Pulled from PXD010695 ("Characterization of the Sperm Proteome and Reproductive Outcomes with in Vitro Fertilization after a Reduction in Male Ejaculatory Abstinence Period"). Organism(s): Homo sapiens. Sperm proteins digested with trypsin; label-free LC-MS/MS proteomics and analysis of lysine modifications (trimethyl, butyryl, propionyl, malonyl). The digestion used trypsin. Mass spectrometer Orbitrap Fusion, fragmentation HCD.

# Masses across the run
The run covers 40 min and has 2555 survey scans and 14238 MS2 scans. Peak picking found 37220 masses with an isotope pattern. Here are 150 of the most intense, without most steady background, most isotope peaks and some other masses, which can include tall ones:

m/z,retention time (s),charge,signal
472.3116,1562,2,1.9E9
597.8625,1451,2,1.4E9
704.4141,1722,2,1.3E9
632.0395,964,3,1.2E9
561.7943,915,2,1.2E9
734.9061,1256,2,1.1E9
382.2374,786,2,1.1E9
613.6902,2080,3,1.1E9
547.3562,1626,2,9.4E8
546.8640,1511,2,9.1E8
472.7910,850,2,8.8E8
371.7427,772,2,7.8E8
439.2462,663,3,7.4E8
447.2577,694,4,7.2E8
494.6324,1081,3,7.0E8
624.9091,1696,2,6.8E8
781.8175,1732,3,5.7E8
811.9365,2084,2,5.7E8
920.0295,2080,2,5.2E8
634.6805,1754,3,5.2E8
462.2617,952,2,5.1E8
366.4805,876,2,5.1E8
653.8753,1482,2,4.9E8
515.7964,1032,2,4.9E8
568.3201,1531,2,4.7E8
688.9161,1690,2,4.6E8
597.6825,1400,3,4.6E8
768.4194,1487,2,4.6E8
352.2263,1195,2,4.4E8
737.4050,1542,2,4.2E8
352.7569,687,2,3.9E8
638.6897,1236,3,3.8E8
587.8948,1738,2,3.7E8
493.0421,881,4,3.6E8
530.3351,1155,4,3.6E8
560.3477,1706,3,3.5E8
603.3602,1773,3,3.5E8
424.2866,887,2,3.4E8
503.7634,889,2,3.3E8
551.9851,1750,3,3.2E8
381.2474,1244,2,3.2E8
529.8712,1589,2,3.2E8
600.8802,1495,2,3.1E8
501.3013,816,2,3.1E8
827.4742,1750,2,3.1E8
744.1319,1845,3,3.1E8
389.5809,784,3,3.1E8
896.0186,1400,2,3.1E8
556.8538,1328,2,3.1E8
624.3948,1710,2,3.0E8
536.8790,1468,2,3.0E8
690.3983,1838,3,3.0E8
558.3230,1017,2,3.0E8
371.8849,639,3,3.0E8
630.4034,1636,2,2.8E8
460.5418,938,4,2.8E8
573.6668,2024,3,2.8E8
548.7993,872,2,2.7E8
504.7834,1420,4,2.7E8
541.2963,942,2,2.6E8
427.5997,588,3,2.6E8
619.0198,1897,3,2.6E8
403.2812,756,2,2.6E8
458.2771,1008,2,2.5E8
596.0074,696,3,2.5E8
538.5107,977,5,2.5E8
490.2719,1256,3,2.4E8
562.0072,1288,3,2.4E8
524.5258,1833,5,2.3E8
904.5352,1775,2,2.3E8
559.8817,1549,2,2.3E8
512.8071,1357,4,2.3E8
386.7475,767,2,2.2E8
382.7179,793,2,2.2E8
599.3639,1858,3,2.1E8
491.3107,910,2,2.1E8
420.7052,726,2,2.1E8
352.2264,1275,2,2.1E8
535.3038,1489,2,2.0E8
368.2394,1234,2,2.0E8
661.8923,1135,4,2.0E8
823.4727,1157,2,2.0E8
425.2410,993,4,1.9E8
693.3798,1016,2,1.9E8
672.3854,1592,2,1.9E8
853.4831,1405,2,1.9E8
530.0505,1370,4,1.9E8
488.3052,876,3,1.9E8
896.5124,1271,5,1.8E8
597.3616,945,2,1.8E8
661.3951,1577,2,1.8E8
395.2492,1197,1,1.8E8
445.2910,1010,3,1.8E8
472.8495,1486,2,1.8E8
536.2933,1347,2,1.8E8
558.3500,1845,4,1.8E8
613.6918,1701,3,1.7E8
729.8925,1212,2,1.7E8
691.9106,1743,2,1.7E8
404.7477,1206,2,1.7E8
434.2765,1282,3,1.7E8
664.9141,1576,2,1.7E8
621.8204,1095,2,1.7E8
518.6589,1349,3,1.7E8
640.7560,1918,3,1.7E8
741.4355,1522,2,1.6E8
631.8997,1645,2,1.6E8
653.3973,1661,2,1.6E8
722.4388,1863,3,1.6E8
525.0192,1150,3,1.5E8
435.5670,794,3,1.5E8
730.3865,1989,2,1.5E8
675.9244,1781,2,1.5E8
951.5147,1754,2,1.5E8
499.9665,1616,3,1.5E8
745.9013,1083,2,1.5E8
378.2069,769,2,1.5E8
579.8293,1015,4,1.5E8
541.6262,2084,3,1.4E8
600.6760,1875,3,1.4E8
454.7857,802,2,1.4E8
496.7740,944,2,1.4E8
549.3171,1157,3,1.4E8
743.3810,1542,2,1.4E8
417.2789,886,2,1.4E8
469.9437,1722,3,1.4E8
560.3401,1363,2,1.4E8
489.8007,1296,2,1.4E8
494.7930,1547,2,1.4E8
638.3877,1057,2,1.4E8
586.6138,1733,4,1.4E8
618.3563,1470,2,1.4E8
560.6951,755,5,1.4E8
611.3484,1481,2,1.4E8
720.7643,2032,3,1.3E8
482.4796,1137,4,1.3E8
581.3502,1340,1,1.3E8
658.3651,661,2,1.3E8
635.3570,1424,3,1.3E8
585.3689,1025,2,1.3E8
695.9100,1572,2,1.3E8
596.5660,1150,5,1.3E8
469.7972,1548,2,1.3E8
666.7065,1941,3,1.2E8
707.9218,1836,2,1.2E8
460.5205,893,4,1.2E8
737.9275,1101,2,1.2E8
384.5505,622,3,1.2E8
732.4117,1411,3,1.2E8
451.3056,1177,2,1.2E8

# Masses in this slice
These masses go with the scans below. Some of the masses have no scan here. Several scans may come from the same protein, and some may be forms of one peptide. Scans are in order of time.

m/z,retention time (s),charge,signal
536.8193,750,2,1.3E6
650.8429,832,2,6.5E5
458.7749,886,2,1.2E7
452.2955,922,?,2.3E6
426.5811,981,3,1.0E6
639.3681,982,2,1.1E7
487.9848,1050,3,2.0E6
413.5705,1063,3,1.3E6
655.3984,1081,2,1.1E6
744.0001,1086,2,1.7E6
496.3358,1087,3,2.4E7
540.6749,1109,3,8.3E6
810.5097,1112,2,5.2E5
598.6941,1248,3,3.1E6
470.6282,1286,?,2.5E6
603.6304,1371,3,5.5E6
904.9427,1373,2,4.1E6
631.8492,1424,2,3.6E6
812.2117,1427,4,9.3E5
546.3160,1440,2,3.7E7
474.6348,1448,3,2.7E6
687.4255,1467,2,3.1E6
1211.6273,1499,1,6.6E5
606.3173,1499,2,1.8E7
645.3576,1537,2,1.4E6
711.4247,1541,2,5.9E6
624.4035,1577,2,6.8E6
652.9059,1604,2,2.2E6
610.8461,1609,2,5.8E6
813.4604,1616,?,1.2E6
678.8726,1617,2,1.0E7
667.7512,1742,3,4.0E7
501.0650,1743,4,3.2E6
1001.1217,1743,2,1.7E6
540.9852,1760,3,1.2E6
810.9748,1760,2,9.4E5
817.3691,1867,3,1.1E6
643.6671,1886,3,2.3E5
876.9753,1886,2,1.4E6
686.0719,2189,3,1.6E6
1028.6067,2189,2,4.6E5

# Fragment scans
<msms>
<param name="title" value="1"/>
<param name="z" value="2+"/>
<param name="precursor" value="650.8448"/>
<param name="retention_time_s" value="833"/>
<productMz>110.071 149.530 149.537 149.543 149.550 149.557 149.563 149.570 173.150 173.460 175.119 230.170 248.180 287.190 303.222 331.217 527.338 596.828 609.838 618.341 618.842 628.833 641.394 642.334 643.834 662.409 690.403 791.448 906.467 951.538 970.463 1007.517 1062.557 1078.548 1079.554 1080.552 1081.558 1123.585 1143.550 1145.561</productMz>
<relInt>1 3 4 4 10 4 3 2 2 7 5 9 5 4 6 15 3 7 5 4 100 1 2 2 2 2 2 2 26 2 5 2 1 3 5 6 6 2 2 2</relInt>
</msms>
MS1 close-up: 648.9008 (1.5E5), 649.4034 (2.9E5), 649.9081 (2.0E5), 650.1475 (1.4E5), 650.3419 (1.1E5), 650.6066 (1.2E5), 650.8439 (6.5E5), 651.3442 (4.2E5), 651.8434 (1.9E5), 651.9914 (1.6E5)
Fragment matches: 175.119 [y1 +R] | 970.463 [y8] | 331.217 [b1 +(+229.16)-T] | 527.338 [b3 +PV] | 690.403 [b4 +Y] | 791.448 [b5 +T] | 906.467 [y8-CH4SO] | 1062.557 [b8-CH4SO] | 303.222 [a1] | 662.409 [a4] | 618.842 [precursor-CH4SO^2] | 230.170 [whole tag]
Putative peptide: (+229.16)-TPVYTTSM(+15.99)R, probability 0.70 or anything else, probability 0.30
From: Dynein axonemal heavy chain 10 (DNAH10, Q8IVF4), if the peptide is right

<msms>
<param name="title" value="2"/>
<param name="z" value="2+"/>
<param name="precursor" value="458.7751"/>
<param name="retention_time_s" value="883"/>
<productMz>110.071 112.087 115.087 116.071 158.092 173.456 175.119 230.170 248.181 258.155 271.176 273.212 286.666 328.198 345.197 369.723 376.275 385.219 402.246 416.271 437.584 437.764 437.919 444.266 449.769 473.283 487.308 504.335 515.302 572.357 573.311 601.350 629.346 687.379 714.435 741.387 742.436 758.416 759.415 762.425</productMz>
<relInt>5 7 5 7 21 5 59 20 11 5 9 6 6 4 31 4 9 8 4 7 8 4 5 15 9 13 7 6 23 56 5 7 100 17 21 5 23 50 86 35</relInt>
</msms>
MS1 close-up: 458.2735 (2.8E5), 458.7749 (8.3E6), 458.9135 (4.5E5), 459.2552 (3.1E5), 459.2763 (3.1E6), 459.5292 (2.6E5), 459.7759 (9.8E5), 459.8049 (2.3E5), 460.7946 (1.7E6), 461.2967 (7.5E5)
Fragment matches: 175.119 [y1 +R] | 402.246 [y4 +GGL] | 473.283 [y5 +A] | 572.357 [y6 +V] | 345.197 [b1 +(+229.16)-D] | 444.266 [b2 +V] | 515.302 [b3 +A] | 629.346 [b5 +GG] | 742.436 [b6 +L] | 158.092 [y1-NH3] | 271.176 [y2-NH3] | 328.198 [y3-NH3] | 385.219 [y4-NH3] | 416.271 [a2] | 487.308 [a3] | 601.350 [a5] | 714.435 [a6] | 449.769 [precursor-H2O^2] | 112.087 [Imm-R-NH3] | 230.170 [whole tag]
Putative peptide: (+229.16)-DVAGGLR, probability 0.99
From: Talin-1 (TLN1, Q9Y490)

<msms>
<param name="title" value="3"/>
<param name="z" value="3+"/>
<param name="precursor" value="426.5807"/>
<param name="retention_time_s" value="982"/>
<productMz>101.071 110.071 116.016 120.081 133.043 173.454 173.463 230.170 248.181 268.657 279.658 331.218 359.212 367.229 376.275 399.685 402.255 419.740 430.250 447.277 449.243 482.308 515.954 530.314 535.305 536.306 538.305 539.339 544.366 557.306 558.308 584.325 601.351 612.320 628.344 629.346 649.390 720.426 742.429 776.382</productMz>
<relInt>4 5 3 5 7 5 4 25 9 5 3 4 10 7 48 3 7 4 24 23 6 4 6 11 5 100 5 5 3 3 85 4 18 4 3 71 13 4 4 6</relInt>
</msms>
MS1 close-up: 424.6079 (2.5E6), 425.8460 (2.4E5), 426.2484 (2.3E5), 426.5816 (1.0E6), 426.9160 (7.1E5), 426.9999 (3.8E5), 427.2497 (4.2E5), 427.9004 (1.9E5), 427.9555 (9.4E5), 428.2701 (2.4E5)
Fragment matches: 376.275 [y1 +K(+229.16)] | 536.306 [y2 +C(+57.02)] | 268.657 [y2^2] | 649.390 [y3 +L] | 720.426 [y4 +A] | 359.212 [b1 +(+229.16)-E] | 430.250 [b2 +A] | 558.308 [b3 +Q] | 629.346 [b4 +A] | 742.429 [b5 +L] | 612.320 [b4-NH3] | 331.218 [a1] | 402.255 [a2] | 530.314 [a3] | 601.351 [a4] | 101.071 [Imm-Q] | 133.043 [Imm-C(cam)] | 230.170 [whole tag]
Putative peptide: (+229.16)-EAQALC(+57.02)K(+229.16), probability 0.99
From: Thioredoxin domain-containing protein 3 (NME8, Q8N427)

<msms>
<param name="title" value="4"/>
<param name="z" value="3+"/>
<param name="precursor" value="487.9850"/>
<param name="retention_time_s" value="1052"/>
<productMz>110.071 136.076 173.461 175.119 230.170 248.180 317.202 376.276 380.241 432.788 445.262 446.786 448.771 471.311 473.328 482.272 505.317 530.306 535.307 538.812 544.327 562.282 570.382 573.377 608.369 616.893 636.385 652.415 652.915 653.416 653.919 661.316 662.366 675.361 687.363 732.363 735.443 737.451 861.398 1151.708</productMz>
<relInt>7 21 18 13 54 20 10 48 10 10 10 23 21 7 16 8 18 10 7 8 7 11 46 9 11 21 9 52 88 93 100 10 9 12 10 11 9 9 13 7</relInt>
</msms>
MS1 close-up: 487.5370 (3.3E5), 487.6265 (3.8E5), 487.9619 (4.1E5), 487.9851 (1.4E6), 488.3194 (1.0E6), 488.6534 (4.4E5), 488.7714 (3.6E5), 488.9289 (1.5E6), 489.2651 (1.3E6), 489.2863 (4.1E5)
Fragment matches: 376.276 [y1 +K(+229.16)] | 473.328 [y2 +P] | 570.382 [y3 +P] | 573.377 [y6^2 +FAK(+229.16)] | 317.202 [b1 +(+229.16)-S] | 535.307 [b3 +FA] | 446.786 [b4^2 +K(+229.16)] | 230.170 [whole tag]
Putative peptide: (+229.16)-SFAK(+229.16)PPK(+229.16), probability 0.99
From: Dynein axonemal heavy chain 10 (DNAH10, Q8IVF4)

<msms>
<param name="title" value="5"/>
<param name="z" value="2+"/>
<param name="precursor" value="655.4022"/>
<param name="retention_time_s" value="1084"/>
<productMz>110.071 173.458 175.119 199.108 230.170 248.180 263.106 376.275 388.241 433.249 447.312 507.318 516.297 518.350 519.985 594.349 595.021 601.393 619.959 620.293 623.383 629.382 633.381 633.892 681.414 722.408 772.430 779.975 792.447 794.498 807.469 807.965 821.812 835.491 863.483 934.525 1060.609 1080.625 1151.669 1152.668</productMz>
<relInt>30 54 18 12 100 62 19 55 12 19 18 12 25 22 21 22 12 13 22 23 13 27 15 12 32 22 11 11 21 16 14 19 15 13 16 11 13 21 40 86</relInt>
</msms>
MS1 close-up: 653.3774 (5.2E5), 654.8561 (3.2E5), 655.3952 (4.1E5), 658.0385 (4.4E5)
Fragment matches: 376.275 [y1 +K(+229.16)] | 447.312 [y2 +A] | 518.350 [y3 +A] | 681.414 [y4 +Y] | 794.498 [y5 +I] | 388.241 [b2 +(+229.16)-GT] | 516.297 [b3 +Q] | 629.382 [b4 +I] | 792.447 [b5 +Y] | 863.483 [b6 +A] | 934.525 [b7 +A] | 835.491 [a6] | 230.170 [whole tag]
Putative peptide: (+229.16)-GTQIYAAK(+229.16), probability 0.90
From: Activating signal cointegrator 1 complex subunit 3 (ASCC3, Q8N3C0)

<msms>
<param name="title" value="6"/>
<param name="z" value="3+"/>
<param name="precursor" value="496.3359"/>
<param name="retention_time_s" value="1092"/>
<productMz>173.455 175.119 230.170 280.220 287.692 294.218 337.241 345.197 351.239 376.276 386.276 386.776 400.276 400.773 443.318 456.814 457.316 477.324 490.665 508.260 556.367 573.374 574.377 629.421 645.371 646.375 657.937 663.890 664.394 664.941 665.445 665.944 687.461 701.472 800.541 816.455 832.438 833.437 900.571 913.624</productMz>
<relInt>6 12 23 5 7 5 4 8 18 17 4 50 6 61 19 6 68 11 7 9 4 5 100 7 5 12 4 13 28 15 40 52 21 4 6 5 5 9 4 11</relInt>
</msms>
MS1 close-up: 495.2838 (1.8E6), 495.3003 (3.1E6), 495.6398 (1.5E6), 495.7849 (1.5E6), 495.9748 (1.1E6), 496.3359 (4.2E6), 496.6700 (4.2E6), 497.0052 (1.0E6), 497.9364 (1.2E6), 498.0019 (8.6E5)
Fragment matches: 376.276 [y1 +K(+229.16)] | 477.324 [y2 +T] | 574.377 [y3 +P] | 287.692 [y3^2] | 687.461 [y4 +L] | 900.571 [y6 +NV] | 294.218 [b1^2 +(+229.16)-K(+229.16)] | 701.472 [b2 +N] | 351.239 [b2^2] | 800.541 [b3 +V] | 400.773 [b3^2] | 913.624 [b4 +L] | 457.316 [b4^2] | 556.367 [b6^2 +PT] | 490.665 [precursor-NH3^3] | 230.170 [whole tag]
Putative peptide: (+229.16)-K(+229.16)NVLPTK(+229.16), probability 0.99
From: EF-hand domain-containing family member C2 (EFHC2, Q5JST6)

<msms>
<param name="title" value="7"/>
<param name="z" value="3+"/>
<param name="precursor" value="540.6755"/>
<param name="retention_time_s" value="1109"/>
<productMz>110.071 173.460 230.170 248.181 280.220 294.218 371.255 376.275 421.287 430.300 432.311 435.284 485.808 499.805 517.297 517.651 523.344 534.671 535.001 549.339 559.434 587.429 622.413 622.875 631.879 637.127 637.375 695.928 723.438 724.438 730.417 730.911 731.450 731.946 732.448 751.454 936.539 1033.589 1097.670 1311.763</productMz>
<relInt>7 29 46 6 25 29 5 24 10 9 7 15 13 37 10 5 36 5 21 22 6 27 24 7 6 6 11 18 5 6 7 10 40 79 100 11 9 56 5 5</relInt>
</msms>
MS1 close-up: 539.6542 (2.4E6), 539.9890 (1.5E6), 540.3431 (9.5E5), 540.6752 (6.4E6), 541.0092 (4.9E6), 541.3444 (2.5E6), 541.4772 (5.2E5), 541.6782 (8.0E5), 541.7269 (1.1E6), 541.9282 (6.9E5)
Fragment matches: 376.275 [y1 +K(+229.16)] | 523.344 [y2 +F] | 622.413 [y3 +V] | 751.454 [y4 +E] | 936.539 [y6 +GQ] | 1033.589 [y7 +P] | 517.297 [y7^2] | 587.429 [b1 +(+229.16)-K(+229.16)] | 294.218 [b1^2] | 371.255 [b3^2 +PG] | 435.284 [b4^2 +Q] | 499.805 [b5^2 +E] | 1097.670 [b6 +V] | 549.339 [b6^2] | 622.875 [b7^2 +F] | 559.434 [a1] | 534.671 [precursor-H2O^3] | 535.001 [precursor-NH3^3] | 230.170 [whole tag]
Putative peptide: (+229.16)-K(+229.16)PGQEVFK(+229.16), probability 0.99
From: EF-hand domain-containing family member C2 (EFHC2, Q5JST6)

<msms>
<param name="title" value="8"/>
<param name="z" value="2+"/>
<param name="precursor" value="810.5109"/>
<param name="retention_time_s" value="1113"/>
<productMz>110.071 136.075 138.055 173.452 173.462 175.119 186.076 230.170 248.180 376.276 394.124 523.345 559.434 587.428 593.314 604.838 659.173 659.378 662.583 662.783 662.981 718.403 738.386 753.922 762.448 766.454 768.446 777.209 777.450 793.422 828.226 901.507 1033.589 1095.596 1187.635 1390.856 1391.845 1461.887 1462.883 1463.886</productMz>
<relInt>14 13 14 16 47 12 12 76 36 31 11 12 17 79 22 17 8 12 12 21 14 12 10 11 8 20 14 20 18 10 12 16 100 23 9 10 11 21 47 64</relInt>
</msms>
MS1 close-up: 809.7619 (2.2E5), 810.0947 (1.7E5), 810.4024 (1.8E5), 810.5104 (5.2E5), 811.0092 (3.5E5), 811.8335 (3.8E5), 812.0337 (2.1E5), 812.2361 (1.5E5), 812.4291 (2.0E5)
Same neutral mass as scan 7, in a different charge state and at about the same time. Shared peaks include that scan's b1, y1, y2 and y7.
Fragment matches: 376.276 [y1 +K(+229.16)] | 523.345 [y2 +F] | 1033.589 [y7] | 587.428 [b1 +(+229.16)-K(+229.16)] | 559.434 [a1] | 230.170 [whole tag]
Putative peptide: (+229.16)-K(+229.16)PGQEVFK(+229.16), probability 0.90
From: EF-hand domain-containing family member C2 (EFHC2, Q5JST6)

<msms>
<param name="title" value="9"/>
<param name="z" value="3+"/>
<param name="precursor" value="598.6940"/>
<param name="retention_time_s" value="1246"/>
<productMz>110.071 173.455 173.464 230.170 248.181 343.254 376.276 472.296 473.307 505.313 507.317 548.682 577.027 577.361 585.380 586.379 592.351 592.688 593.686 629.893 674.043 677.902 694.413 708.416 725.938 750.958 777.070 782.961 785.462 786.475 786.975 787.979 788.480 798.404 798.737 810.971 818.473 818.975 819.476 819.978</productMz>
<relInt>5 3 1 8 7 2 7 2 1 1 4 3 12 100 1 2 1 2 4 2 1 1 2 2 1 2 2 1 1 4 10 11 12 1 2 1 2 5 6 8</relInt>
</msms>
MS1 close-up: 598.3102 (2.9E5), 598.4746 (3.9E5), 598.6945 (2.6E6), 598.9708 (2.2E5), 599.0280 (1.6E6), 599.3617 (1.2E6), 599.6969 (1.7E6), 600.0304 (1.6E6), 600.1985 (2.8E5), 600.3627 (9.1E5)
Fragment matches: 376.276 [y1 +K(+229.16)] | 505.313 [y2 +E] | 343.254 [b1 +(+229.16)-L] | 472.296 [b2 +E] | 585.380 [b3 +L] | 785.462 [b5 +AE] | 577.361 [precursor-CH4SO^3] | 592.688 [precursor-H2O^3] | 230.170 [whole tag]
Putative peptide: (+229.16)-LELAEM(+15.99)K(+229.16)EK(+229.16), probability 0.90
From: c-Myc-binding protein (MYCBP, Q99417)

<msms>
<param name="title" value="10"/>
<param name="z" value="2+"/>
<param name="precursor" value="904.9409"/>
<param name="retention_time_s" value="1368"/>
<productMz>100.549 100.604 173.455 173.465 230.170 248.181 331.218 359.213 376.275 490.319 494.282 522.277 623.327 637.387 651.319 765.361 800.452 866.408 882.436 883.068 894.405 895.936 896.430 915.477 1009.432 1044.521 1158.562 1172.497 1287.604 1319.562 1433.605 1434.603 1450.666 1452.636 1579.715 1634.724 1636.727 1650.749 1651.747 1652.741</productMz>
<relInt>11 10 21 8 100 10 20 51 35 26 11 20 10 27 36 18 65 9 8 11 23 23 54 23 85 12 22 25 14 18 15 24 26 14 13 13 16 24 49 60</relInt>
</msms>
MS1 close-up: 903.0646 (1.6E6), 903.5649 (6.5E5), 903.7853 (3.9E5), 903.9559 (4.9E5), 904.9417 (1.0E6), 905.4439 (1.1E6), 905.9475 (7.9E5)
Fragment matches: 376.275 [y1 +K(+229.16)] | 490.319 [y2 +N] | 637.387 [y3 +F] | 800.452 [y4 +Y] | 915.477 [y5 +D] | 1044.521 [y6 +E] | 1158.562 [y7 +N] | 1287.604 [y8 +E] | 1450.666 [y9 +Y] | 359.213 [b1 +(+229.16)-E] | 522.277 [b2 +Y] | 651.319 [b3 +E] | 765.361 [b4 +N] | 894.405 [b5 +E] | 1009.432 [b6 +D] | 1172.497 [b7 +Y] | 1319.562 [b8 +F] | 1433.605 [b9 +N] | 331.218 [a1] | 494.282 [a2] | 623.327 [a3] | 866.408 [a5] | 895.936 [precursor-H2O^2] | 896.430 [precursor-NH3^2] | 230.170 [whole tag] | 1434.603 [b9+i]
Putative peptide: (+229.16)-EYENEDYFNK(+229.16), probability 0.99
From: Thioredoxin domain-containing protein 3 (NME8, Q8N427)

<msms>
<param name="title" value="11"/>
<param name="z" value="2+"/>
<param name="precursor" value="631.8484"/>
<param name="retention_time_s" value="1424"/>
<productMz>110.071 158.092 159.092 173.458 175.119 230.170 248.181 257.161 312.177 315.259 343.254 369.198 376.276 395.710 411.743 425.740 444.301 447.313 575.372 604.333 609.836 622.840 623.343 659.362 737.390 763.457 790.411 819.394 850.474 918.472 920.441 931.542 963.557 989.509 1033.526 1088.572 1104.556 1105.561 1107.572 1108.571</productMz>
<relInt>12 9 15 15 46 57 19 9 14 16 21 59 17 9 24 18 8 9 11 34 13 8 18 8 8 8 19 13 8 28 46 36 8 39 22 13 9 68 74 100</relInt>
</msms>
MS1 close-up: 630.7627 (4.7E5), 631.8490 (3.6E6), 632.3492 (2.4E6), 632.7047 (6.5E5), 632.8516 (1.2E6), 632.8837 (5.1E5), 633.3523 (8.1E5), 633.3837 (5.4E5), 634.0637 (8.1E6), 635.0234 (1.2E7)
Fragment matches: 175.119 [y1 +R] | 659.362 [y5] | 819.394 [y6 +C(+57.02)] | 920.441 [y7 +T] | 343.254 [b1 +(+229.16)-L] | 444.301 [b2 +T] | 604.333 [b3 +C(+57.02)] | 790.411 [b4 +W] | 918.472 [b5 +Q] | 989.509 [b6 +A] | 1088.572 [b7 +V] | 158.092 [y1-NH3] | 257.161 [y2-NH3] | 315.259 [a1] | 622.840 [precursor-H2O^2] | 159.092 [Imm-W] | 230.170 [whole tag]
Putative peptide: (+229.16)-LTC(+57.02)WQAVR, probability 0.99
From: Dynein regulatory complex subunit 7 (DRC7, Q8IY82)

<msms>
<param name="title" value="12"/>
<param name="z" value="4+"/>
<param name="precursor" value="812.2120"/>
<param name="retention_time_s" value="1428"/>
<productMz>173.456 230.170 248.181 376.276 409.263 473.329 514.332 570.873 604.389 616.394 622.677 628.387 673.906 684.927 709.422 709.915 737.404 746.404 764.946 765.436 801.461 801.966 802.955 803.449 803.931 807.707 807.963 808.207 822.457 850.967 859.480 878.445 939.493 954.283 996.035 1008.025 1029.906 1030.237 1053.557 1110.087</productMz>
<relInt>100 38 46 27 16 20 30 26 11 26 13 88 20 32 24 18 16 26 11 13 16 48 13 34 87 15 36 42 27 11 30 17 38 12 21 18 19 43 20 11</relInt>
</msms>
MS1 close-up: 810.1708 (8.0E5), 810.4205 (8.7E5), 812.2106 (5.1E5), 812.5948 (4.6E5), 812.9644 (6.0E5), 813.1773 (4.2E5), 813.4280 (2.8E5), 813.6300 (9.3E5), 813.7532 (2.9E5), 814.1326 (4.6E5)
Fragment matches: 376.276 [y1 +K(+229.16)] | 604.389 [y3 +VE] | 616.394 [y7^2] | 673.906 [y8^2 +D] | 709.422 [y9^2 +A] | 801.966 [y11^2 +GQ] | 859.480 [y12^2 +D] | 939.493 [y13^2 +C(+57.02)] | 996.035 [y14^2 +L] | 1053.557 [y15^2 +D] | 1110.087 [y16^2 +I] | 409.263 [b3^2 +(+229.16)-EK(+229.16)T] | 514.332 [b5^2 +PL] | 570.873 [b6^2 +I] | 628.387 [b7^2 +D] | 684.927 [b8^2 +L] | 764.946 [b9^2 +C(+57.02)] | 822.457 [b10^2 +D] | 850.967 [b11^2 +G] | 1008.025 [b14^2 +QAD] | 807.707 [precursor-H2O^4] | 807.963 [precursor-NH3^4] | 230.170 [whole tag] | 808.207 [precursor-NH3^4+i]
Putative peptide: (+229.16)-EK(+229.16)TPLIDLC(+57.02)DGQADQAAK(+229.16)VEK(+229.16), probability 0.99
From: Constitutive coactivator of PPAR-gamma-like protein 1 (FAM120A, Q9NZB2)

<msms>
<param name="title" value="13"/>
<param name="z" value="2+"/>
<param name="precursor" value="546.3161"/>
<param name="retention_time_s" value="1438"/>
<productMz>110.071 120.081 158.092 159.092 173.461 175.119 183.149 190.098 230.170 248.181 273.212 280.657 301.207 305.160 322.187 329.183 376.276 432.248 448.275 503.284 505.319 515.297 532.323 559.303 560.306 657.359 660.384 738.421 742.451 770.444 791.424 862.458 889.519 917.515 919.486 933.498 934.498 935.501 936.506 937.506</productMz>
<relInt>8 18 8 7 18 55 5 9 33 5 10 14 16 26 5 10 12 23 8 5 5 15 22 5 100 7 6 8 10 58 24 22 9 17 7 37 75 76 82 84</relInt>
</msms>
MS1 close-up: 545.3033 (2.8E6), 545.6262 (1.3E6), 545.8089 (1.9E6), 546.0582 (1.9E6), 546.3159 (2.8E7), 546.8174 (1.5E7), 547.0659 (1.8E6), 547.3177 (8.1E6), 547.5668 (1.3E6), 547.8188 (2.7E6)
Fragment matches: 175.119 [y1 +R] | 322.187 [y2 +F] | 532.323 [y4 +PL] | 660.384 [y5 +Q] | 791.424 [y6 +M] | 301.207 [b1 +(+229.16)-A] | 432.248 [b2 +M] | 560.306 [b3 +Q] | 657.359 [b4 +P] | 770.444 [b5 +L] | 917.515 [b6 +F] | 158.092 [y1-NH3] | 305.160 [y2-NH3] | 515.297 [y4-NH3] | 273.212 [a1] | 742.451 [a5] | 889.519 [a6] | 120.081 [Imm-F] | 230.170 [whole tag]
Putative peptide: (+229.16)-AMQPLFR, probability 0.99
From: Thioredoxin domain-containing protein 3 (NME8, Q8N427)

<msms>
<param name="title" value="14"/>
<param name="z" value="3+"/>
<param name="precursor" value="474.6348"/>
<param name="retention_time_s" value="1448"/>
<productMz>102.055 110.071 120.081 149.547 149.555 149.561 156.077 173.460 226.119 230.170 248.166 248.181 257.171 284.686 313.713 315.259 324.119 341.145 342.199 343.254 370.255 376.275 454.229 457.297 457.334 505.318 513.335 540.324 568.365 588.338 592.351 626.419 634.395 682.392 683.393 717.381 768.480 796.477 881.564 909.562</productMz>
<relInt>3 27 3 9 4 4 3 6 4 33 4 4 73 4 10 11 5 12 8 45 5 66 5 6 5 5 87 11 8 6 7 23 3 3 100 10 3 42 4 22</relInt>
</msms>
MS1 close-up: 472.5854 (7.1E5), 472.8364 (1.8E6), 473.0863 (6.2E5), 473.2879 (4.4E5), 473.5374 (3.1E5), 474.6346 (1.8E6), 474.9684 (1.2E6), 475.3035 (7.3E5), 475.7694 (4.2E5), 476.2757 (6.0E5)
Fragment matches: 376.275 [y1 +K(+229.16)] | 513.335 [y2 +H] | 257.171 [y2^2] | 626.419 [y3 +L] | 313.713 [y3^2] | 370.255 [y4^2 +L] | 540.324 [y7^2 +PQD] | 343.254 [b1 +(+229.16)-I] | 568.365 [b3 +PQ] | 683.393 [b4 +D] | 796.477 [b5 +L] | 909.562 [b6 +L] | 315.259 [a1] | 768.480 [a5] | 881.564 [a6] | 226.119 [int. PQ] | 341.145 [int. PQD] | 342.199 [int. DLL] | 454.229 [int. PQDL] | 110.071 [Imm-H] | 230.170 [whole tag]
Putative peptide: (+229.16)-IPQDLLHK(+229.16), probability 0.99
From: BTB/POZ domain-containing protein 16 (BTBD16, Q32M84)

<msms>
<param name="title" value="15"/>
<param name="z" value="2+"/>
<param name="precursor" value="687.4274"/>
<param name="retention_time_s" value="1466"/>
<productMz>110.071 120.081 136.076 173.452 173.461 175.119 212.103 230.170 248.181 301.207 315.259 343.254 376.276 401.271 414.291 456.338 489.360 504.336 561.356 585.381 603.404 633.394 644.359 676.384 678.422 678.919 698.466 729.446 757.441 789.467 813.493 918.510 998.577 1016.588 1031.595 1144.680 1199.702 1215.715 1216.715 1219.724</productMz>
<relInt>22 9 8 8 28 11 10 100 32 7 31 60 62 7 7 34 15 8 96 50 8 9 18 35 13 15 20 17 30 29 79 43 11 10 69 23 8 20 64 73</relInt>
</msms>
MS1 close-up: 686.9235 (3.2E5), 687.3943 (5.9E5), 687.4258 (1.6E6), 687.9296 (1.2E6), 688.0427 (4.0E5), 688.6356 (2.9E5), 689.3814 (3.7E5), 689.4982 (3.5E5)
Fragment matches: 376.276 [y1 +K(+229.16)] | 504.336 [y2 +Q] | 561.356 [y3 +G] | 676.384 [y4 +D] | 789.467 [y5 +I] | 918.510 [y6 +E] | 1031.595 [y7 +I] | 343.254 [b1 +(+229.16)-I] | 456.338 [b2 +I] | 585.381 [b3 +E] | 698.466 [b4 +I] | 813.493 [b5 +D] | 998.577 [b7 +GQ] | 315.259 [a1] | 678.422 [precursor-H2O^2] | 230.170 [whole tag] | 678.919 [precursor-H2O^2+i]
Putative peptide: (+229.16)-IIEIDGQK(+229.16), probability 0.99
From: Beta-defensin 131A (DEFB131A, P59861)

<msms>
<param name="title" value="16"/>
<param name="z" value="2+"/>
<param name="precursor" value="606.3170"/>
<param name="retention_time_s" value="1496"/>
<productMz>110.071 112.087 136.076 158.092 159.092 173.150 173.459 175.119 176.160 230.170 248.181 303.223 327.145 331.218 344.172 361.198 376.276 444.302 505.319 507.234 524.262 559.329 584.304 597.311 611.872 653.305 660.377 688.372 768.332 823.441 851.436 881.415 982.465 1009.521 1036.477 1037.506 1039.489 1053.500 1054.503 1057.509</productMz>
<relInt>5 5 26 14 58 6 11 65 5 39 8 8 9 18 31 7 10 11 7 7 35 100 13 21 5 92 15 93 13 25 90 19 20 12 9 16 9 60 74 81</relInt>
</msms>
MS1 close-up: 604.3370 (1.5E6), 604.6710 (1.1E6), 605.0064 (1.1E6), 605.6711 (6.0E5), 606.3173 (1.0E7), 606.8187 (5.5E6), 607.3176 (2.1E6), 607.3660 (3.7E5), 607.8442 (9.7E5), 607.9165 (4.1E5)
Fragment matches: 175.119 [y1 +R] | 361.198 [y2 +W] | 524.262 [y3 +Y] | 653.305 [y4 +E] | 768.332 [y5 +D] | 881.415 [y6 +L] | 331.218 [b1 +(+229.16)-T] | 444.302 [b2 +L] | 559.329 [b3 +D] | 688.372 [b4 +E] | 851.436 [b5 +Y] | 1037.506 [b6 +W] | 158.092 [y1-NH3] | 344.172 [y2-NH3] | 507.234 [y3-NH3] | 303.223 [a1] | 660.377 [a4] | 823.441 [a5] | 1009.521 [a6] | 597.311 [precursor-H2O^2] | 112.087 [Imm-R-NH3] | 136.076 [Imm-Y] | 159.092 [Imm-W] | 230.170 [whole tag]
Putative peptide: (+229.16)-TLDEYWR, probability 0.99
From: Uromodulin (UMOD, P07911)

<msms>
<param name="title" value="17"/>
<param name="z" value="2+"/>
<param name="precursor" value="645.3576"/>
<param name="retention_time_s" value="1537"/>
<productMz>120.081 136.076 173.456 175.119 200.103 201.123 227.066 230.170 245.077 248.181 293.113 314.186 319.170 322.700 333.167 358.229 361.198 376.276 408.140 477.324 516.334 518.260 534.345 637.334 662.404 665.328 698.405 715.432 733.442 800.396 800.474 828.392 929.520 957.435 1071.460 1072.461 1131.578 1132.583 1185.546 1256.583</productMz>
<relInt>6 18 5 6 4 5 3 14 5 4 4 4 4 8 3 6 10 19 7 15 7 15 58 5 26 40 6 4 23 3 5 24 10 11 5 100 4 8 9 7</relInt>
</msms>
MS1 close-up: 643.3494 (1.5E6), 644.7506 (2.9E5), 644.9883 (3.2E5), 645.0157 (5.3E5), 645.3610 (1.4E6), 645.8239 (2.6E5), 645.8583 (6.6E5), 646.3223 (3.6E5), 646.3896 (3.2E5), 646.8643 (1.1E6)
Fragment matches: 175.119 [y1 +R] | 361.198 [y2 +W] | 800.474 [b6] | 929.520 [b7 +E] | 828.392 [y7-H2O] | 230.170 [whole tag]
Putative peptide: (+229.16)-TLGLGEEWR, probability 0.90
From: Multifunctional procollagen lysine hydroxylase and glycosyltransferase LH3 (PLOD3, O60568)

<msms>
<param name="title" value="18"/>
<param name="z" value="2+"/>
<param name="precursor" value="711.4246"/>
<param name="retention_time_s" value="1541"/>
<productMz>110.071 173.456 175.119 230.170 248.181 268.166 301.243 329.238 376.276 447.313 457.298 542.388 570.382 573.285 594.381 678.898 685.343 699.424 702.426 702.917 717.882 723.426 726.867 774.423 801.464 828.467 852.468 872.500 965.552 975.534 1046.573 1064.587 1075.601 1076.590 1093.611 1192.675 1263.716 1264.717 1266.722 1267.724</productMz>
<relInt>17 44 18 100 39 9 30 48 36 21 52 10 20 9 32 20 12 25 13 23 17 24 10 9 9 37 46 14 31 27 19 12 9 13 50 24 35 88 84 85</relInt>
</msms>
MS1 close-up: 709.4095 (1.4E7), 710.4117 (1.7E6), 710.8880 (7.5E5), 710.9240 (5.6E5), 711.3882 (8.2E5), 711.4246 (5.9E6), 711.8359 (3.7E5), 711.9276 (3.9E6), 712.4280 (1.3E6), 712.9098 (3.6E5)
Fragment matches: 376.276 [y1 +K(+229.16)] | 447.313 [y2 +A] | 594.381 [y3 +F] | 723.426 [y4 +E] | 852.468 [y5 +E] | 965.552 [y6 +I] | 1093.611 [y7 +Q] | 329.238 [b1 +(+229.16)-V] | 457.298 [b2 +Q] | 570.382 [b3 +I] | 699.424 [b4 +E] | 828.467 [b5 +E] | 975.534 [b6 +F] | 1046.573 [b7 +A] | 1075.601 [y7-H2O] | 1076.590 [y7-NH3] | 301.243 [a1] | 542.388 [a3] | 702.426 [precursor-H2O^2] | 702.917 [precursor-NH3^2] | 230.170 [whole tag]
Putative peptide: (+229.16)-VQIEEFAK(+229.16), probability 0.99
From: Dynein axonemal heavy chain 10 (DNAH10, Q8IVF4)

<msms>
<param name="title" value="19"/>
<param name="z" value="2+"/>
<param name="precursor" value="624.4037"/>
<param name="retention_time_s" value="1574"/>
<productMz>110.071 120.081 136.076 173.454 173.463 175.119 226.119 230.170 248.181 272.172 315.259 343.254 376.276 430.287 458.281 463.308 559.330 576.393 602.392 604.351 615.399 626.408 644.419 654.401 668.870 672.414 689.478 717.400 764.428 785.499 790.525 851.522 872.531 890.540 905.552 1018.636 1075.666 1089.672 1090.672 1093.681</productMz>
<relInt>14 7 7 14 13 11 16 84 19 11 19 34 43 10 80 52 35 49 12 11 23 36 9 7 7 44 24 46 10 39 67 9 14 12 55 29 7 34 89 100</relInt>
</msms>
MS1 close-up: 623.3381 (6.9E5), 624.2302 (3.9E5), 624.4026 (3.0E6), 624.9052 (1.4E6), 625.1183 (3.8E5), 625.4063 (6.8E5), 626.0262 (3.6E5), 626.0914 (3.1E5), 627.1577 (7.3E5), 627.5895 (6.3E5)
Fragment matches: 376.276 [y1 +K(+229.16)] | 463.308 [y2 +S] | 576.393 [y3 +I] | 689.478 [y4 +I] | 790.525 [y5 +T] | 905.552 [y6 +D] | 343.254 [b1 +(+229.16)-L] | 458.281 [b2 +D] | 559.330 [b3 +T] | 672.414 [b4 +I] | 785.499 [b5 +I] | 872.531 [b6 +S] | 654.401 [b4-H2O] | 315.259 [a1] | 430.287 [a2] | 644.419 [a4] | 615.399 [precursor-H2O^2] | 230.170 [whole tag]
Putative peptide: (+229.16)-LDTIISK(+229.16), probability 0.99
From: O(6)-methylguanine-induced apoptosis 2 (STPG1, Q5TH74)

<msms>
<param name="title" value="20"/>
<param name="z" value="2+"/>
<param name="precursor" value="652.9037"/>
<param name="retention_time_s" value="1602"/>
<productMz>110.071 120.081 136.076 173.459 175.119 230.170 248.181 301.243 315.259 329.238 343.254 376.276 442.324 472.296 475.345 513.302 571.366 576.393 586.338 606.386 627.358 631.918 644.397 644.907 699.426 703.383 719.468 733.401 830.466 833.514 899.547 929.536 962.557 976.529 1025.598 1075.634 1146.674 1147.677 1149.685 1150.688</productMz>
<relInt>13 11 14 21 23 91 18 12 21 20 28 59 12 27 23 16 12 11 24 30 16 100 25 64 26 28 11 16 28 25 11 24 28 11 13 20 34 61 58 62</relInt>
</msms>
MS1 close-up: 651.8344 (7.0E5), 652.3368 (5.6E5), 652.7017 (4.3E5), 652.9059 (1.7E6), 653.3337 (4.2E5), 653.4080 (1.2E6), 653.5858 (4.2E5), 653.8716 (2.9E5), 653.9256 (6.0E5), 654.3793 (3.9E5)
Fragment matches: 376.276 [y1 +K(+229.16)] | 475.345 [y2 +V] | 606.386 [y3 +M] | 719.468 [y4 +I] | 833.514 [y5 +N] | 962.557 [y6 +E] | 343.254 [b1 +(+229.16)-L] | 472.296 [b2 +E] | 586.338 [b3 +N] | 699.426 [b4 +I] | 830.466 [b5 +M] | 929.536 [b6 +V] | 315.259 [a1] | 644.397 [precursor-NH3^2] | 230.170 [whole tag]
Putative peptide: (+229.16)-LENIMVK(+229.16), probability 0.99
From: Serine/threonine-protein kinase 33 (STK33, Q9BYT3)

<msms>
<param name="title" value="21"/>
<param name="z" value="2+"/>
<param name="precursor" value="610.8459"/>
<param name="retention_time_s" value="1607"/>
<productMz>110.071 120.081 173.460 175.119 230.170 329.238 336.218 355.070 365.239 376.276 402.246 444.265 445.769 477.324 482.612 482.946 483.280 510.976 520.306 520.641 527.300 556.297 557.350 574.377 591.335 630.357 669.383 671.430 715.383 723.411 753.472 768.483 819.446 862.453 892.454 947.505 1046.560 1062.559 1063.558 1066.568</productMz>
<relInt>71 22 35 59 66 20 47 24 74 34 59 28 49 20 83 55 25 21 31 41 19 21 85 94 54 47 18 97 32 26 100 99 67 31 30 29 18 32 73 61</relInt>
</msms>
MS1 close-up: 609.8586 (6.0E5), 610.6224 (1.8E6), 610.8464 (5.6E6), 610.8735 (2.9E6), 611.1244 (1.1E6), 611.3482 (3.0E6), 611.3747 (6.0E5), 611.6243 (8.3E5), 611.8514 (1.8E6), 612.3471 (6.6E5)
Fragment matches: 175.119 [y1 +R] | 402.246 [y3 +QV] | 630.357 [y5 +LD] | 892.454 [y7 +FD] | 329.238 [b1 +(+229.16)-V] | 591.335 [b3 +FD] | 819.446 [b5 +LD] | 947.505 [b6 +Q] | 120.081 [Imm-F] | 230.170 [whole tag]
Putative peptide: (+229.16)-VFDLDQVR, probability 0.98
From: Dynein axonemal heavy chain 10 (DNAH10, Q8IVF4)

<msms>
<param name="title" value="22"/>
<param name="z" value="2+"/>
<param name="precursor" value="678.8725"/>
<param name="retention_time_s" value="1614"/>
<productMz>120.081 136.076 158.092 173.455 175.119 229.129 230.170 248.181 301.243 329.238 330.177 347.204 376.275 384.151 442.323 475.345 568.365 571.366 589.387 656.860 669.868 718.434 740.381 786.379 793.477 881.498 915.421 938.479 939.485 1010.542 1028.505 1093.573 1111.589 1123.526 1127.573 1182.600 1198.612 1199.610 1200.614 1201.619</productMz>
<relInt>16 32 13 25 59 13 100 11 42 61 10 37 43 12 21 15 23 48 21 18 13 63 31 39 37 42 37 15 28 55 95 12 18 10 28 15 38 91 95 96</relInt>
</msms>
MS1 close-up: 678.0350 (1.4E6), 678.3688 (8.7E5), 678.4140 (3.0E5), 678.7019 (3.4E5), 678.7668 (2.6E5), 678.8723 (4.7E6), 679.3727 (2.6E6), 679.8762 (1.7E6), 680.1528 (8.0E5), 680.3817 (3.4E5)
Fragment matches: 175.119 [y1 +R] | 347.204 [y3 +TA] | 786.379 [y6 +FYE] | 915.421 [y7 +E] | 1028.505 [y8 +I] | 329.238 [b1 +(+229.16)-V] | 442.323 [b2 +I] | 571.366 [b3 +E] | 718.434 [b4 +F] | 881.498 [b5 +Y] | 1010.542 [b6 +E] | 1111.589 [b7 +T] | 158.092 [y1-NH3] | 229.129 [y2-NH3] | 330.177 [y3-NH3] | 1093.573 [b7-H2O] | 301.243 [a1] | 669.868 [precursor-H2O^2] | 120.081 [Imm-F] | 136.076 [Imm-Y] | 230.170 [whole tag]
Putative peptide: (+229.16)-VIEFYETAR, probability 0.99
From: Dynein regulatory complex subunit 7 (DRC7, Q8IY82)

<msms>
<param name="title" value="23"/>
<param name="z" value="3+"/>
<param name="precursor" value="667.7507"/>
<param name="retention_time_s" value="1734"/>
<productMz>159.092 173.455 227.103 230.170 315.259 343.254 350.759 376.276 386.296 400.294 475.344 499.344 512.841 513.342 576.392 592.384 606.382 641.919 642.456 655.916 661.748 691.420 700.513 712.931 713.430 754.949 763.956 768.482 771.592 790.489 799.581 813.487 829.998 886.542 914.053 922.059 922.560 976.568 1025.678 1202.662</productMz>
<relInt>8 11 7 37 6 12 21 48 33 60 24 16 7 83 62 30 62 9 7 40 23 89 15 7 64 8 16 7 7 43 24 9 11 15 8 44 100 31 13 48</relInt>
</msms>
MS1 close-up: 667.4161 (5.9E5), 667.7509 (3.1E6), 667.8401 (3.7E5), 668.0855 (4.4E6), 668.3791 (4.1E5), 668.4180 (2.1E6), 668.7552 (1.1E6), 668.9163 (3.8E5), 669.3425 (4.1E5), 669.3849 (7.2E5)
Fragment matches: 376.276 [y1 +K(+229.16)] | 475.344 [y2 +V] | 576.392 [y3 +T] | 691.420 [y4 +D] | 790.489 [y5 +V] | 976.568 [y6 +W] | 1202.662 [y8 +PE] | 829.998 [y10^2 +K(+229.16)V] | 343.254 [b1 +(+229.16)-L] | 700.513 [b2 +K(+229.16)] | 350.759 [b2^2] | 799.581 [b3 +V] | 400.294 [b3^2] | 1025.678 [b5 +PE] | 513.342 [b5^2] | 606.382 [b6^2 +W] | 655.916 [b7^2 +V] | 713.430 [b8^2 +D] | 763.956 [b9^2 +T] | 813.487 [b10^2 +V] | 754.949 [b9-H2O^2] | 315.259 [a1] | 771.592 [a3] | 661.748 [precursor-H2O^3] | 227.103 [int. PE] | 159.092 [Imm-W] | 230.170 [whole tag]
Putative peptide: (+229.16)-LK(+229.16)VPEWVDTVK(+229.16), probability 0.99
From: Small ribosomal subunit protein eS19 (RPS19, P39019)

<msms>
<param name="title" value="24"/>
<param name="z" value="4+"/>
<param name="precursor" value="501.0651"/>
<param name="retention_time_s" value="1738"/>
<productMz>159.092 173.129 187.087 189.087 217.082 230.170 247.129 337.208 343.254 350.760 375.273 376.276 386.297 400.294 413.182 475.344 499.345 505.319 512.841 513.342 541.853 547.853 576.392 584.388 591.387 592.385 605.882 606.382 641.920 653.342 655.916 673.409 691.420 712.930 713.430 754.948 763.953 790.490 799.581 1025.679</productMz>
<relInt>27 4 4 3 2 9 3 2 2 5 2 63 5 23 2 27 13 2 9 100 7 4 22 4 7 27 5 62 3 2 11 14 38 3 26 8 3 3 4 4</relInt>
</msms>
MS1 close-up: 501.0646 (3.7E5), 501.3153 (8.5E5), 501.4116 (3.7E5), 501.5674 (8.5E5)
The same neutral mass as scan 23, at another charge and at about the same time. The peaks in common include that scan's b7^2, b8^2, b9^2, y1, y2, y3, y4 and y5.
Fragment matches: 376.276 [y1 +K(+229.16)] | 475.344 [y2 +V] | 576.392 [y3 +T] | 691.420 [y4 +D] | 790.490 [y5 +V] | 343.254 [b1 +(+229.16)-L] | 350.760 [b2^2 +K(+229.16)] | 799.581 [b3 +V] | 400.294 [b3^2] | 1025.679 [b5 +PE] | 513.342 [b5^2] | 606.382 [b6^2 +W] | 655.916 [b7^2 +V] | 713.430 [b8^2 +D] | 763.953 [b9^2 +T] | 673.409 [y4-H2O] | 337.208 [y4-H2O^2] | 754.948 [b9-H2O^2] | 189.087 [int. DT-CO] | 217.082 [int. DT] | 413.182 [int. PEW] | 159.092 [Imm-W] | 230.170 [whole tag]
Putative peptide: (+229.16)-LK(+229.16)VPEWVDTVK(+229.16), probability 0.99
From: Small ribosomal subunit protein eS19 (RPS19, P39019)

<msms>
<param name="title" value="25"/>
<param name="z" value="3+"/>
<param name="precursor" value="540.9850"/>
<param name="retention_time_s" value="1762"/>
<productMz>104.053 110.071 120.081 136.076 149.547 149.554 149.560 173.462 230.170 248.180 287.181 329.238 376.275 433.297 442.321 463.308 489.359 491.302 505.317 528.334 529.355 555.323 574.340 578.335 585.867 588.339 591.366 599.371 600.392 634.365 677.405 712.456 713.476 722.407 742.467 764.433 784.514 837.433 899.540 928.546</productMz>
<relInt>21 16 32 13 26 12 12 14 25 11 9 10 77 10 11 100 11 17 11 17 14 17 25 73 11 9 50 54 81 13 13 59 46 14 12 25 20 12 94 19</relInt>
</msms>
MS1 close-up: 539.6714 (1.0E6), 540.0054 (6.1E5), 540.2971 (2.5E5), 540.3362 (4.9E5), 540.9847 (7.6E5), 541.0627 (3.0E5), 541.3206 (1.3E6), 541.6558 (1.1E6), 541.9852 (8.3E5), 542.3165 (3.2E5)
Fragment matches: 376.275 [y1 +K(+229.16)] | 463.308 [y2 +S] | 591.366 [y3 +Q] | 722.407 [y4 +M] | 837.433 [y5 +D] | 329.238 [b1 +(+229.16)-V] | 442.321 [b2 +I] | 529.355 [b3 +S] | 600.392 [b4 +A] | 713.476 [b5 +L] | 784.514 [b6 +A] | 899.540 [b7 +D] | 574.340 [y3-NH3] | 287.181 [y3-H2O^2] | 104.053 [Imm-M] | 230.170 [whole tag]
Putative peptide: (+229.16)-VISALADMQSK(+229.16), probability 0.99
From: Kinesin-like protein KIF1C (KIF1C, O43896)

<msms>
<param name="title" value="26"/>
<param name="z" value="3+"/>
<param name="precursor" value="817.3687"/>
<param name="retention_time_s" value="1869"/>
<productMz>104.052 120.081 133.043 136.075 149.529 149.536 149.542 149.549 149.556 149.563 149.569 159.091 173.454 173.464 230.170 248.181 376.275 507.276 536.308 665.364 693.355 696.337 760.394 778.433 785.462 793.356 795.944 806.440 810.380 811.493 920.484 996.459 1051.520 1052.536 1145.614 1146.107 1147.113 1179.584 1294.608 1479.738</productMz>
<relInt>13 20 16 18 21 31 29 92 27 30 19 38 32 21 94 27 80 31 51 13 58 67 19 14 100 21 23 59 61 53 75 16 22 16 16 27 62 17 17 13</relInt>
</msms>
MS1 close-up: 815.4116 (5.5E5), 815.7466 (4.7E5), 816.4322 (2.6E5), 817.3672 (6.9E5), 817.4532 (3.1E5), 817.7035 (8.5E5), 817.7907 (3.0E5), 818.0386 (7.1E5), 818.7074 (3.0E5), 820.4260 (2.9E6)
Fragment matches: 376.275 [y1 +K(+229.16)] | 536.308 [y2 +C(+57.02)] | 696.337 [y3 +C(+57.02)] | 810.380 [y4 +N] | 996.459 [y5 +W] | 507.276 [b2 +(+229.16)-NY] | 693.355 [b3 +W] | 806.440 [b4 +I] | 920.484 [b5 +N] | 1051.520 [b6 +M] | 1179.584 [b7 +Q] | 1294.608 [b8 +D] | 793.356 [y4-NH3] | 665.364 [a3] | 104.052 [Imm-M] | 133.043 [Imm-C(cam)] | 136.075 [Imm-Y] | 159.091 [Imm-W] | 230.170 [whole tag]
Putative peptide: (+229.16)-NYWINMQDC(+57.02)WNC(+57.02)C(+57.02)K(+229.16), probability 0.99
From: Dynein regulatory complex subunit 7 (DRC7, Q8IY82)

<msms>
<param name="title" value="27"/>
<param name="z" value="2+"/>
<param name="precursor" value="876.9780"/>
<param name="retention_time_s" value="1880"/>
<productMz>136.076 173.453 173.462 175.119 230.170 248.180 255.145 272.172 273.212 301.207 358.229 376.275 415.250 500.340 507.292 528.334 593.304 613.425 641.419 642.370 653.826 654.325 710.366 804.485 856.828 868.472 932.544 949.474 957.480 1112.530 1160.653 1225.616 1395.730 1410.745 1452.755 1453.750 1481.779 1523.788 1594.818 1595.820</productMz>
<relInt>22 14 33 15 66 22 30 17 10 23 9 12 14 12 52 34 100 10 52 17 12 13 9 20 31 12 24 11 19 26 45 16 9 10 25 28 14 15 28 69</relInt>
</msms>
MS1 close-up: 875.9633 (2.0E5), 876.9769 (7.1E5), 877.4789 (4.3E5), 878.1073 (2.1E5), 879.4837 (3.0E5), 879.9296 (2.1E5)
Fragment matches: 175.119 [y1 +R] | 272.172 [y2 +P] | 593.304 [y5 +SYA] | 949.474 [y8 +QLD] | 1112.530 [y9 +Y] | 1225.616 [y10 +I] | 1395.730 [y12 +GL] | 1452.755 [y13 +G] | 301.207 [b1 +(+229.16)-A] | 358.229 [b2 +G] | 415.250 [b3 +G] | 528.334 [b4 +L] | 641.419 [b5 +I] | 804.485 [b6 +Y] | 932.544 [b7 +Q] | 1160.653 [b9 +LD] | 1410.745 [b11 +SY] | 1481.779 [b12 +A] | 255.145 [y2-NH3] | 273.212 [a1] | 500.340 [a4] | 613.425 [a5] | 868.472 [precursor-NH3^2] | 136.076 [Imm-Y] | 230.170 [whole tag] | 1453.750 [y13+i]
Putative peptide: (+229.16)-AGGLIYQLDSYAPR, probability 0.99
From: Trafficking protein particle complex subunit 4 (TRAPPC4, Q9Y296)

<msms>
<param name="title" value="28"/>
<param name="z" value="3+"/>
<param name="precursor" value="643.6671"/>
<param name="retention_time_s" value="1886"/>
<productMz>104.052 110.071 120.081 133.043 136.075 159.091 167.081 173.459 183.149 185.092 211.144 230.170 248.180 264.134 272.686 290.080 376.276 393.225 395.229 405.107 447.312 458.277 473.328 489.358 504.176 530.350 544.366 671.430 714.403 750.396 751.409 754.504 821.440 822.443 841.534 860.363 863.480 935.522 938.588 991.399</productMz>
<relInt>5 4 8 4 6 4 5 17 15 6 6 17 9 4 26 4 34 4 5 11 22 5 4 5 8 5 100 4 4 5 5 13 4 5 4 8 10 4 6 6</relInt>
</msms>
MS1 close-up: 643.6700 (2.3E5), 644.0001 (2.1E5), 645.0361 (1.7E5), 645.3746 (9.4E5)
Fragment matches: 376.276 [y1 +K(+229.16)] | 447.312 [y2 +A] | 544.366 [y3 +P] | 272.686 [y3^2] | 754.504 [y5 +PI] | 841.534 [y6 +S] | 938.588 [y7 +P] | 290.080 [b2 +C(+57.02)E] | 405.107 [b3 +D] | 504.176 [b4 +V] | 860.363 [b7 +WLG] | 991.399 [b8 +M] | 133.043 [a1] | 167.081 [int. PS-H2O] | 183.149 [int. PI-CO] | 185.092 [int. PS] | 211.144 [int. PI] | 395.229 [int. PSPI] | 104.052 [Imm-M] | 159.091 [Imm-W] | 230.170 [whole tag]
Putative peptide: C(+57.02)EDVWLGMPSPIPAK(+229.16), probability 0.99
From: EF-hand domain-containing family member C2 (EFHC2, Q5JST6)

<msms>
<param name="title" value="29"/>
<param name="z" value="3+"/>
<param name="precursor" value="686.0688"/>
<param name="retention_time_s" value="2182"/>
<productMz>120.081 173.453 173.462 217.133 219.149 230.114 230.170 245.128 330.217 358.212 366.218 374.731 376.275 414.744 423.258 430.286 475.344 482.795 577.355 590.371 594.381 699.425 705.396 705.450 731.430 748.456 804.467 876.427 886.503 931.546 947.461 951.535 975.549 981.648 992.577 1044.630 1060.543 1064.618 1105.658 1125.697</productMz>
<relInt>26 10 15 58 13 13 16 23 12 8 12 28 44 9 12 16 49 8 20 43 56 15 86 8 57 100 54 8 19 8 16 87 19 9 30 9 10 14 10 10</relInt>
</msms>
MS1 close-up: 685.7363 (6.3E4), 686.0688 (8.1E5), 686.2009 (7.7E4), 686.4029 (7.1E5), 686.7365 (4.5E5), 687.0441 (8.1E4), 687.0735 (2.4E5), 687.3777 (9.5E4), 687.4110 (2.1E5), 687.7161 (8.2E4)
Fragment matches: 981.648 [y9] | 1125.697 [y11 +SG] | 699.425 [b4] | 230.170 [whole tag]
Putative peptide: (+229.16)-LIENMTSGPSLALVLLR, probability 0.60 or anything else, probability 0.40
From: Thioredoxin domain-containing protein 3 (NME8, Q8N427), if the peptide is right

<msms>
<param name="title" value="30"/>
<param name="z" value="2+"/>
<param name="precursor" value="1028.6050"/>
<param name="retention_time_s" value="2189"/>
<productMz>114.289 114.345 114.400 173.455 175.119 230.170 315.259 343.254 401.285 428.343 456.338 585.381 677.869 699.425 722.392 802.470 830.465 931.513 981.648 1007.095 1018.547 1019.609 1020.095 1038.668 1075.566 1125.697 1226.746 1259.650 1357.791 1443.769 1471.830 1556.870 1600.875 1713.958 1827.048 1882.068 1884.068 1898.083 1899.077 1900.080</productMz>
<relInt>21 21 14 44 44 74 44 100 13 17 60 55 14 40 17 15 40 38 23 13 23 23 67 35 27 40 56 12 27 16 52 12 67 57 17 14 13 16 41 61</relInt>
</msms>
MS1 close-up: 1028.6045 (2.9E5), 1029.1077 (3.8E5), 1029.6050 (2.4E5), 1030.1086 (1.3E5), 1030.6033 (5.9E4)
Fragment matches: 175.119 [y1 +R] | 401.285 [y3 +LL] | 981.648 [y9] | 1038.668 [y10 +G] | 1125.697 [y11 +S] | 1226.746 [y12 +T] | 1357.791 [y13 +M] | 1471.830 [y14 +N] | 1600.875 [y15 +E] | 1713.958 [y16 +I] | 343.254 [b1 +(+229.16)-L] | 456.338 [b2 +I] | 585.381 [b3 +E] | 699.425 [b4 +N] | 830.465 [b5 +M] | 931.513 [b6 +T] | 1018.547 [b7 +S] | 1075.566 [b8 +G] | 1259.650 [b10 +PS] | 1443.769 [b12 +LA] | 315.259 [a1] | 428.343 [a2] | 802.470 [a5] | 1019.609 [precursor-H2O^2] | 1020.095 [precursor-NH3^2] | 230.170 [whole tag]
Putative peptide: (+229.16)-LIENMTSGPSLALVLLR, probability 0.99
From: Thioredoxin domain-containing protein 3 (NME8, Q8N427)

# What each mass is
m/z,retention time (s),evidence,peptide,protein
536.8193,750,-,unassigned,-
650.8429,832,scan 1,(+229.16)-TPVYTTSM(+15.99)R (uncertain),"DNAH10, if the peptide is right"
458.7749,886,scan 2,(+229.16)-DVAGGLR,TLN1
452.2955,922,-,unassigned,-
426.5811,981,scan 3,(+229.16)-EAQALC(+57.02)K(+229.16),NME8
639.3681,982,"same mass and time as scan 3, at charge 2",(+229.16)-EAQALC(+57.02)K(+229.16),NME8
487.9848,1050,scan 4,(+229.16)-SFAK(+229.16)PPK(+229.16),DNAH10
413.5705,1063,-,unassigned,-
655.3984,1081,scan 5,(+229.16)-GTQIYAAK(+229.16),ASCC3
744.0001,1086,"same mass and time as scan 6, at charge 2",(+229.16)-K(+229.16)NVLPTK(+229.16),EFHC2
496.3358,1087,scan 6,(+229.16)-K(+229.16)NVLPTK(+229.16),EFHC2
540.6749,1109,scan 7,(+229.16)-K(+229.16)PGQEVFK(+229.16),EFHC2
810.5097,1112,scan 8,(+229.16)-K(+229.16)PGQEVFK(+229.16),EFHC2
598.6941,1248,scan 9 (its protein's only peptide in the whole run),(+229.16)-LELAEM(+15.99)K(+229.16)EK(+229.16),MYCBP (rests on one peptide)
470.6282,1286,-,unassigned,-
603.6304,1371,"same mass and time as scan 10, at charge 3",(+229.16)-EYENEDYFNK(+229.16),NME8
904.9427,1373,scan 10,(+229.16)-EYENEDYFNK(+229.16),NME8
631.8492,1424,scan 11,(+229.16)-LTC(+57.02)WQAVR,DRC7
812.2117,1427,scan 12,(+229.16)-EK(+229.16)TPLIDLC(+57.02)DGQADQAAK(+229.16)VEK(+229.16),FAM120A
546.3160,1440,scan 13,(+229.16)-AMQPLFR,NME8
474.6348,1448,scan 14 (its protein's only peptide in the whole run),(+229.16)-IPQDLLHK(+229.16),BTBD16 (rests on one peptide)
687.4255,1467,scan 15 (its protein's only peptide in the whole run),(+229.16)-IIEIDGQK(+229.16),DEFB131A (rests on one peptide)
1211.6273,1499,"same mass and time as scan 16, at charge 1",(+229.16)-TLDEYWR,UMOD
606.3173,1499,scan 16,(+229.16)-TLDEYWR,UMOD
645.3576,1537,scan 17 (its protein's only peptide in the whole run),(+229.16)-TLGLGEEWR,PLOD3 (rests on one peptide)
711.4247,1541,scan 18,(+229.16)-VQIEEFAK(+229.16),DNAH10
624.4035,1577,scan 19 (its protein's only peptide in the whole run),(+229.16)-LDTIISK(+229.16),STPG1 (rests on one peptide)
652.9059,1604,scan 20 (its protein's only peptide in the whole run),(+229.16)-LENIMVK(+229.16),STK33 (rests on one peptide)
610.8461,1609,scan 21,(+229.16)-VFDLDQVR,DNAH10
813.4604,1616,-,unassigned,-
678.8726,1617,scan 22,(+229.16)-VIEFYETAR,DRC7
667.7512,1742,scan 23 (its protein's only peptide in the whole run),(+229.16)-LK(+229.16)VPEWVDTVK(+229.16),RPS19 (rests on one peptide)
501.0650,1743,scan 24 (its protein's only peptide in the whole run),(+229.16)-LK(+229.16)VPEWVDTVK(+229.16),RPS19 (rests on one peptide)
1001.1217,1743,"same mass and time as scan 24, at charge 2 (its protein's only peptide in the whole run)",(+229.16)-LK(+229.16)VPEWVDTVK(+229.16),RPS19 (rests on one peptide)
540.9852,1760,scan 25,(+229.16)-VISALADMQSK(+229.16),KIF1C
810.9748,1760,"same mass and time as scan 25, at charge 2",(+229.16)-VISALADMQSK(+229.16),KIF1C
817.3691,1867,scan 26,(+229.16)-NYWINMQDC(+57.02)WNC(+57.02)C(+57.02)K(+229.16),DRC7
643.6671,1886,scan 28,C(+57.02)EDVWLGMPSPIPAK(+229.16),EFHC2
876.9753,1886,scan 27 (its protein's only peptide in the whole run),(+229.16)-AGGLIYQLDSYAPR,TRAPPC4 (rests on one peptide)
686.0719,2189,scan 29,(+229.16)-LIENMTSGPSLALVLLR (uncertain),"NME8, if the peptide is right"
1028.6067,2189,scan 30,(+229.16)-LIENMTSGPSLALVLLR,NME8

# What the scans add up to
- Scans 3, 10, 13 and 30: 4 peptides of Thioredoxin domain-containing protein 3 (NME8, Q8N427). These scans cover residues 44-50 and 357-390 of its 588 residues. Scan 29 may belong here too.
- Scans 4, 18 and 21: 3 peptides of Dynein axonemal heavy chain 10 (DNAH10, Q8IVF4). These scans cover residues 1192-1199, 3155-3161 and 4214-4221 of its 4471 residues. Scan 1 may belong here too.
- Scans 6, 7, 8 and 28: 3 peptides of EF-hand domain-containing family member C2 (EFHC2, Q5JST6). These scans cover residues 489-496, 651-657 and 718-732 of its 749 residues.
- Scans 11, 22 and 26: 3 peptides of Dynein regulatory complex subunit 7 (DRC7, Q8IY82). These scans cover residues 346-359, 526-534 and 764-771 of its 874 residues.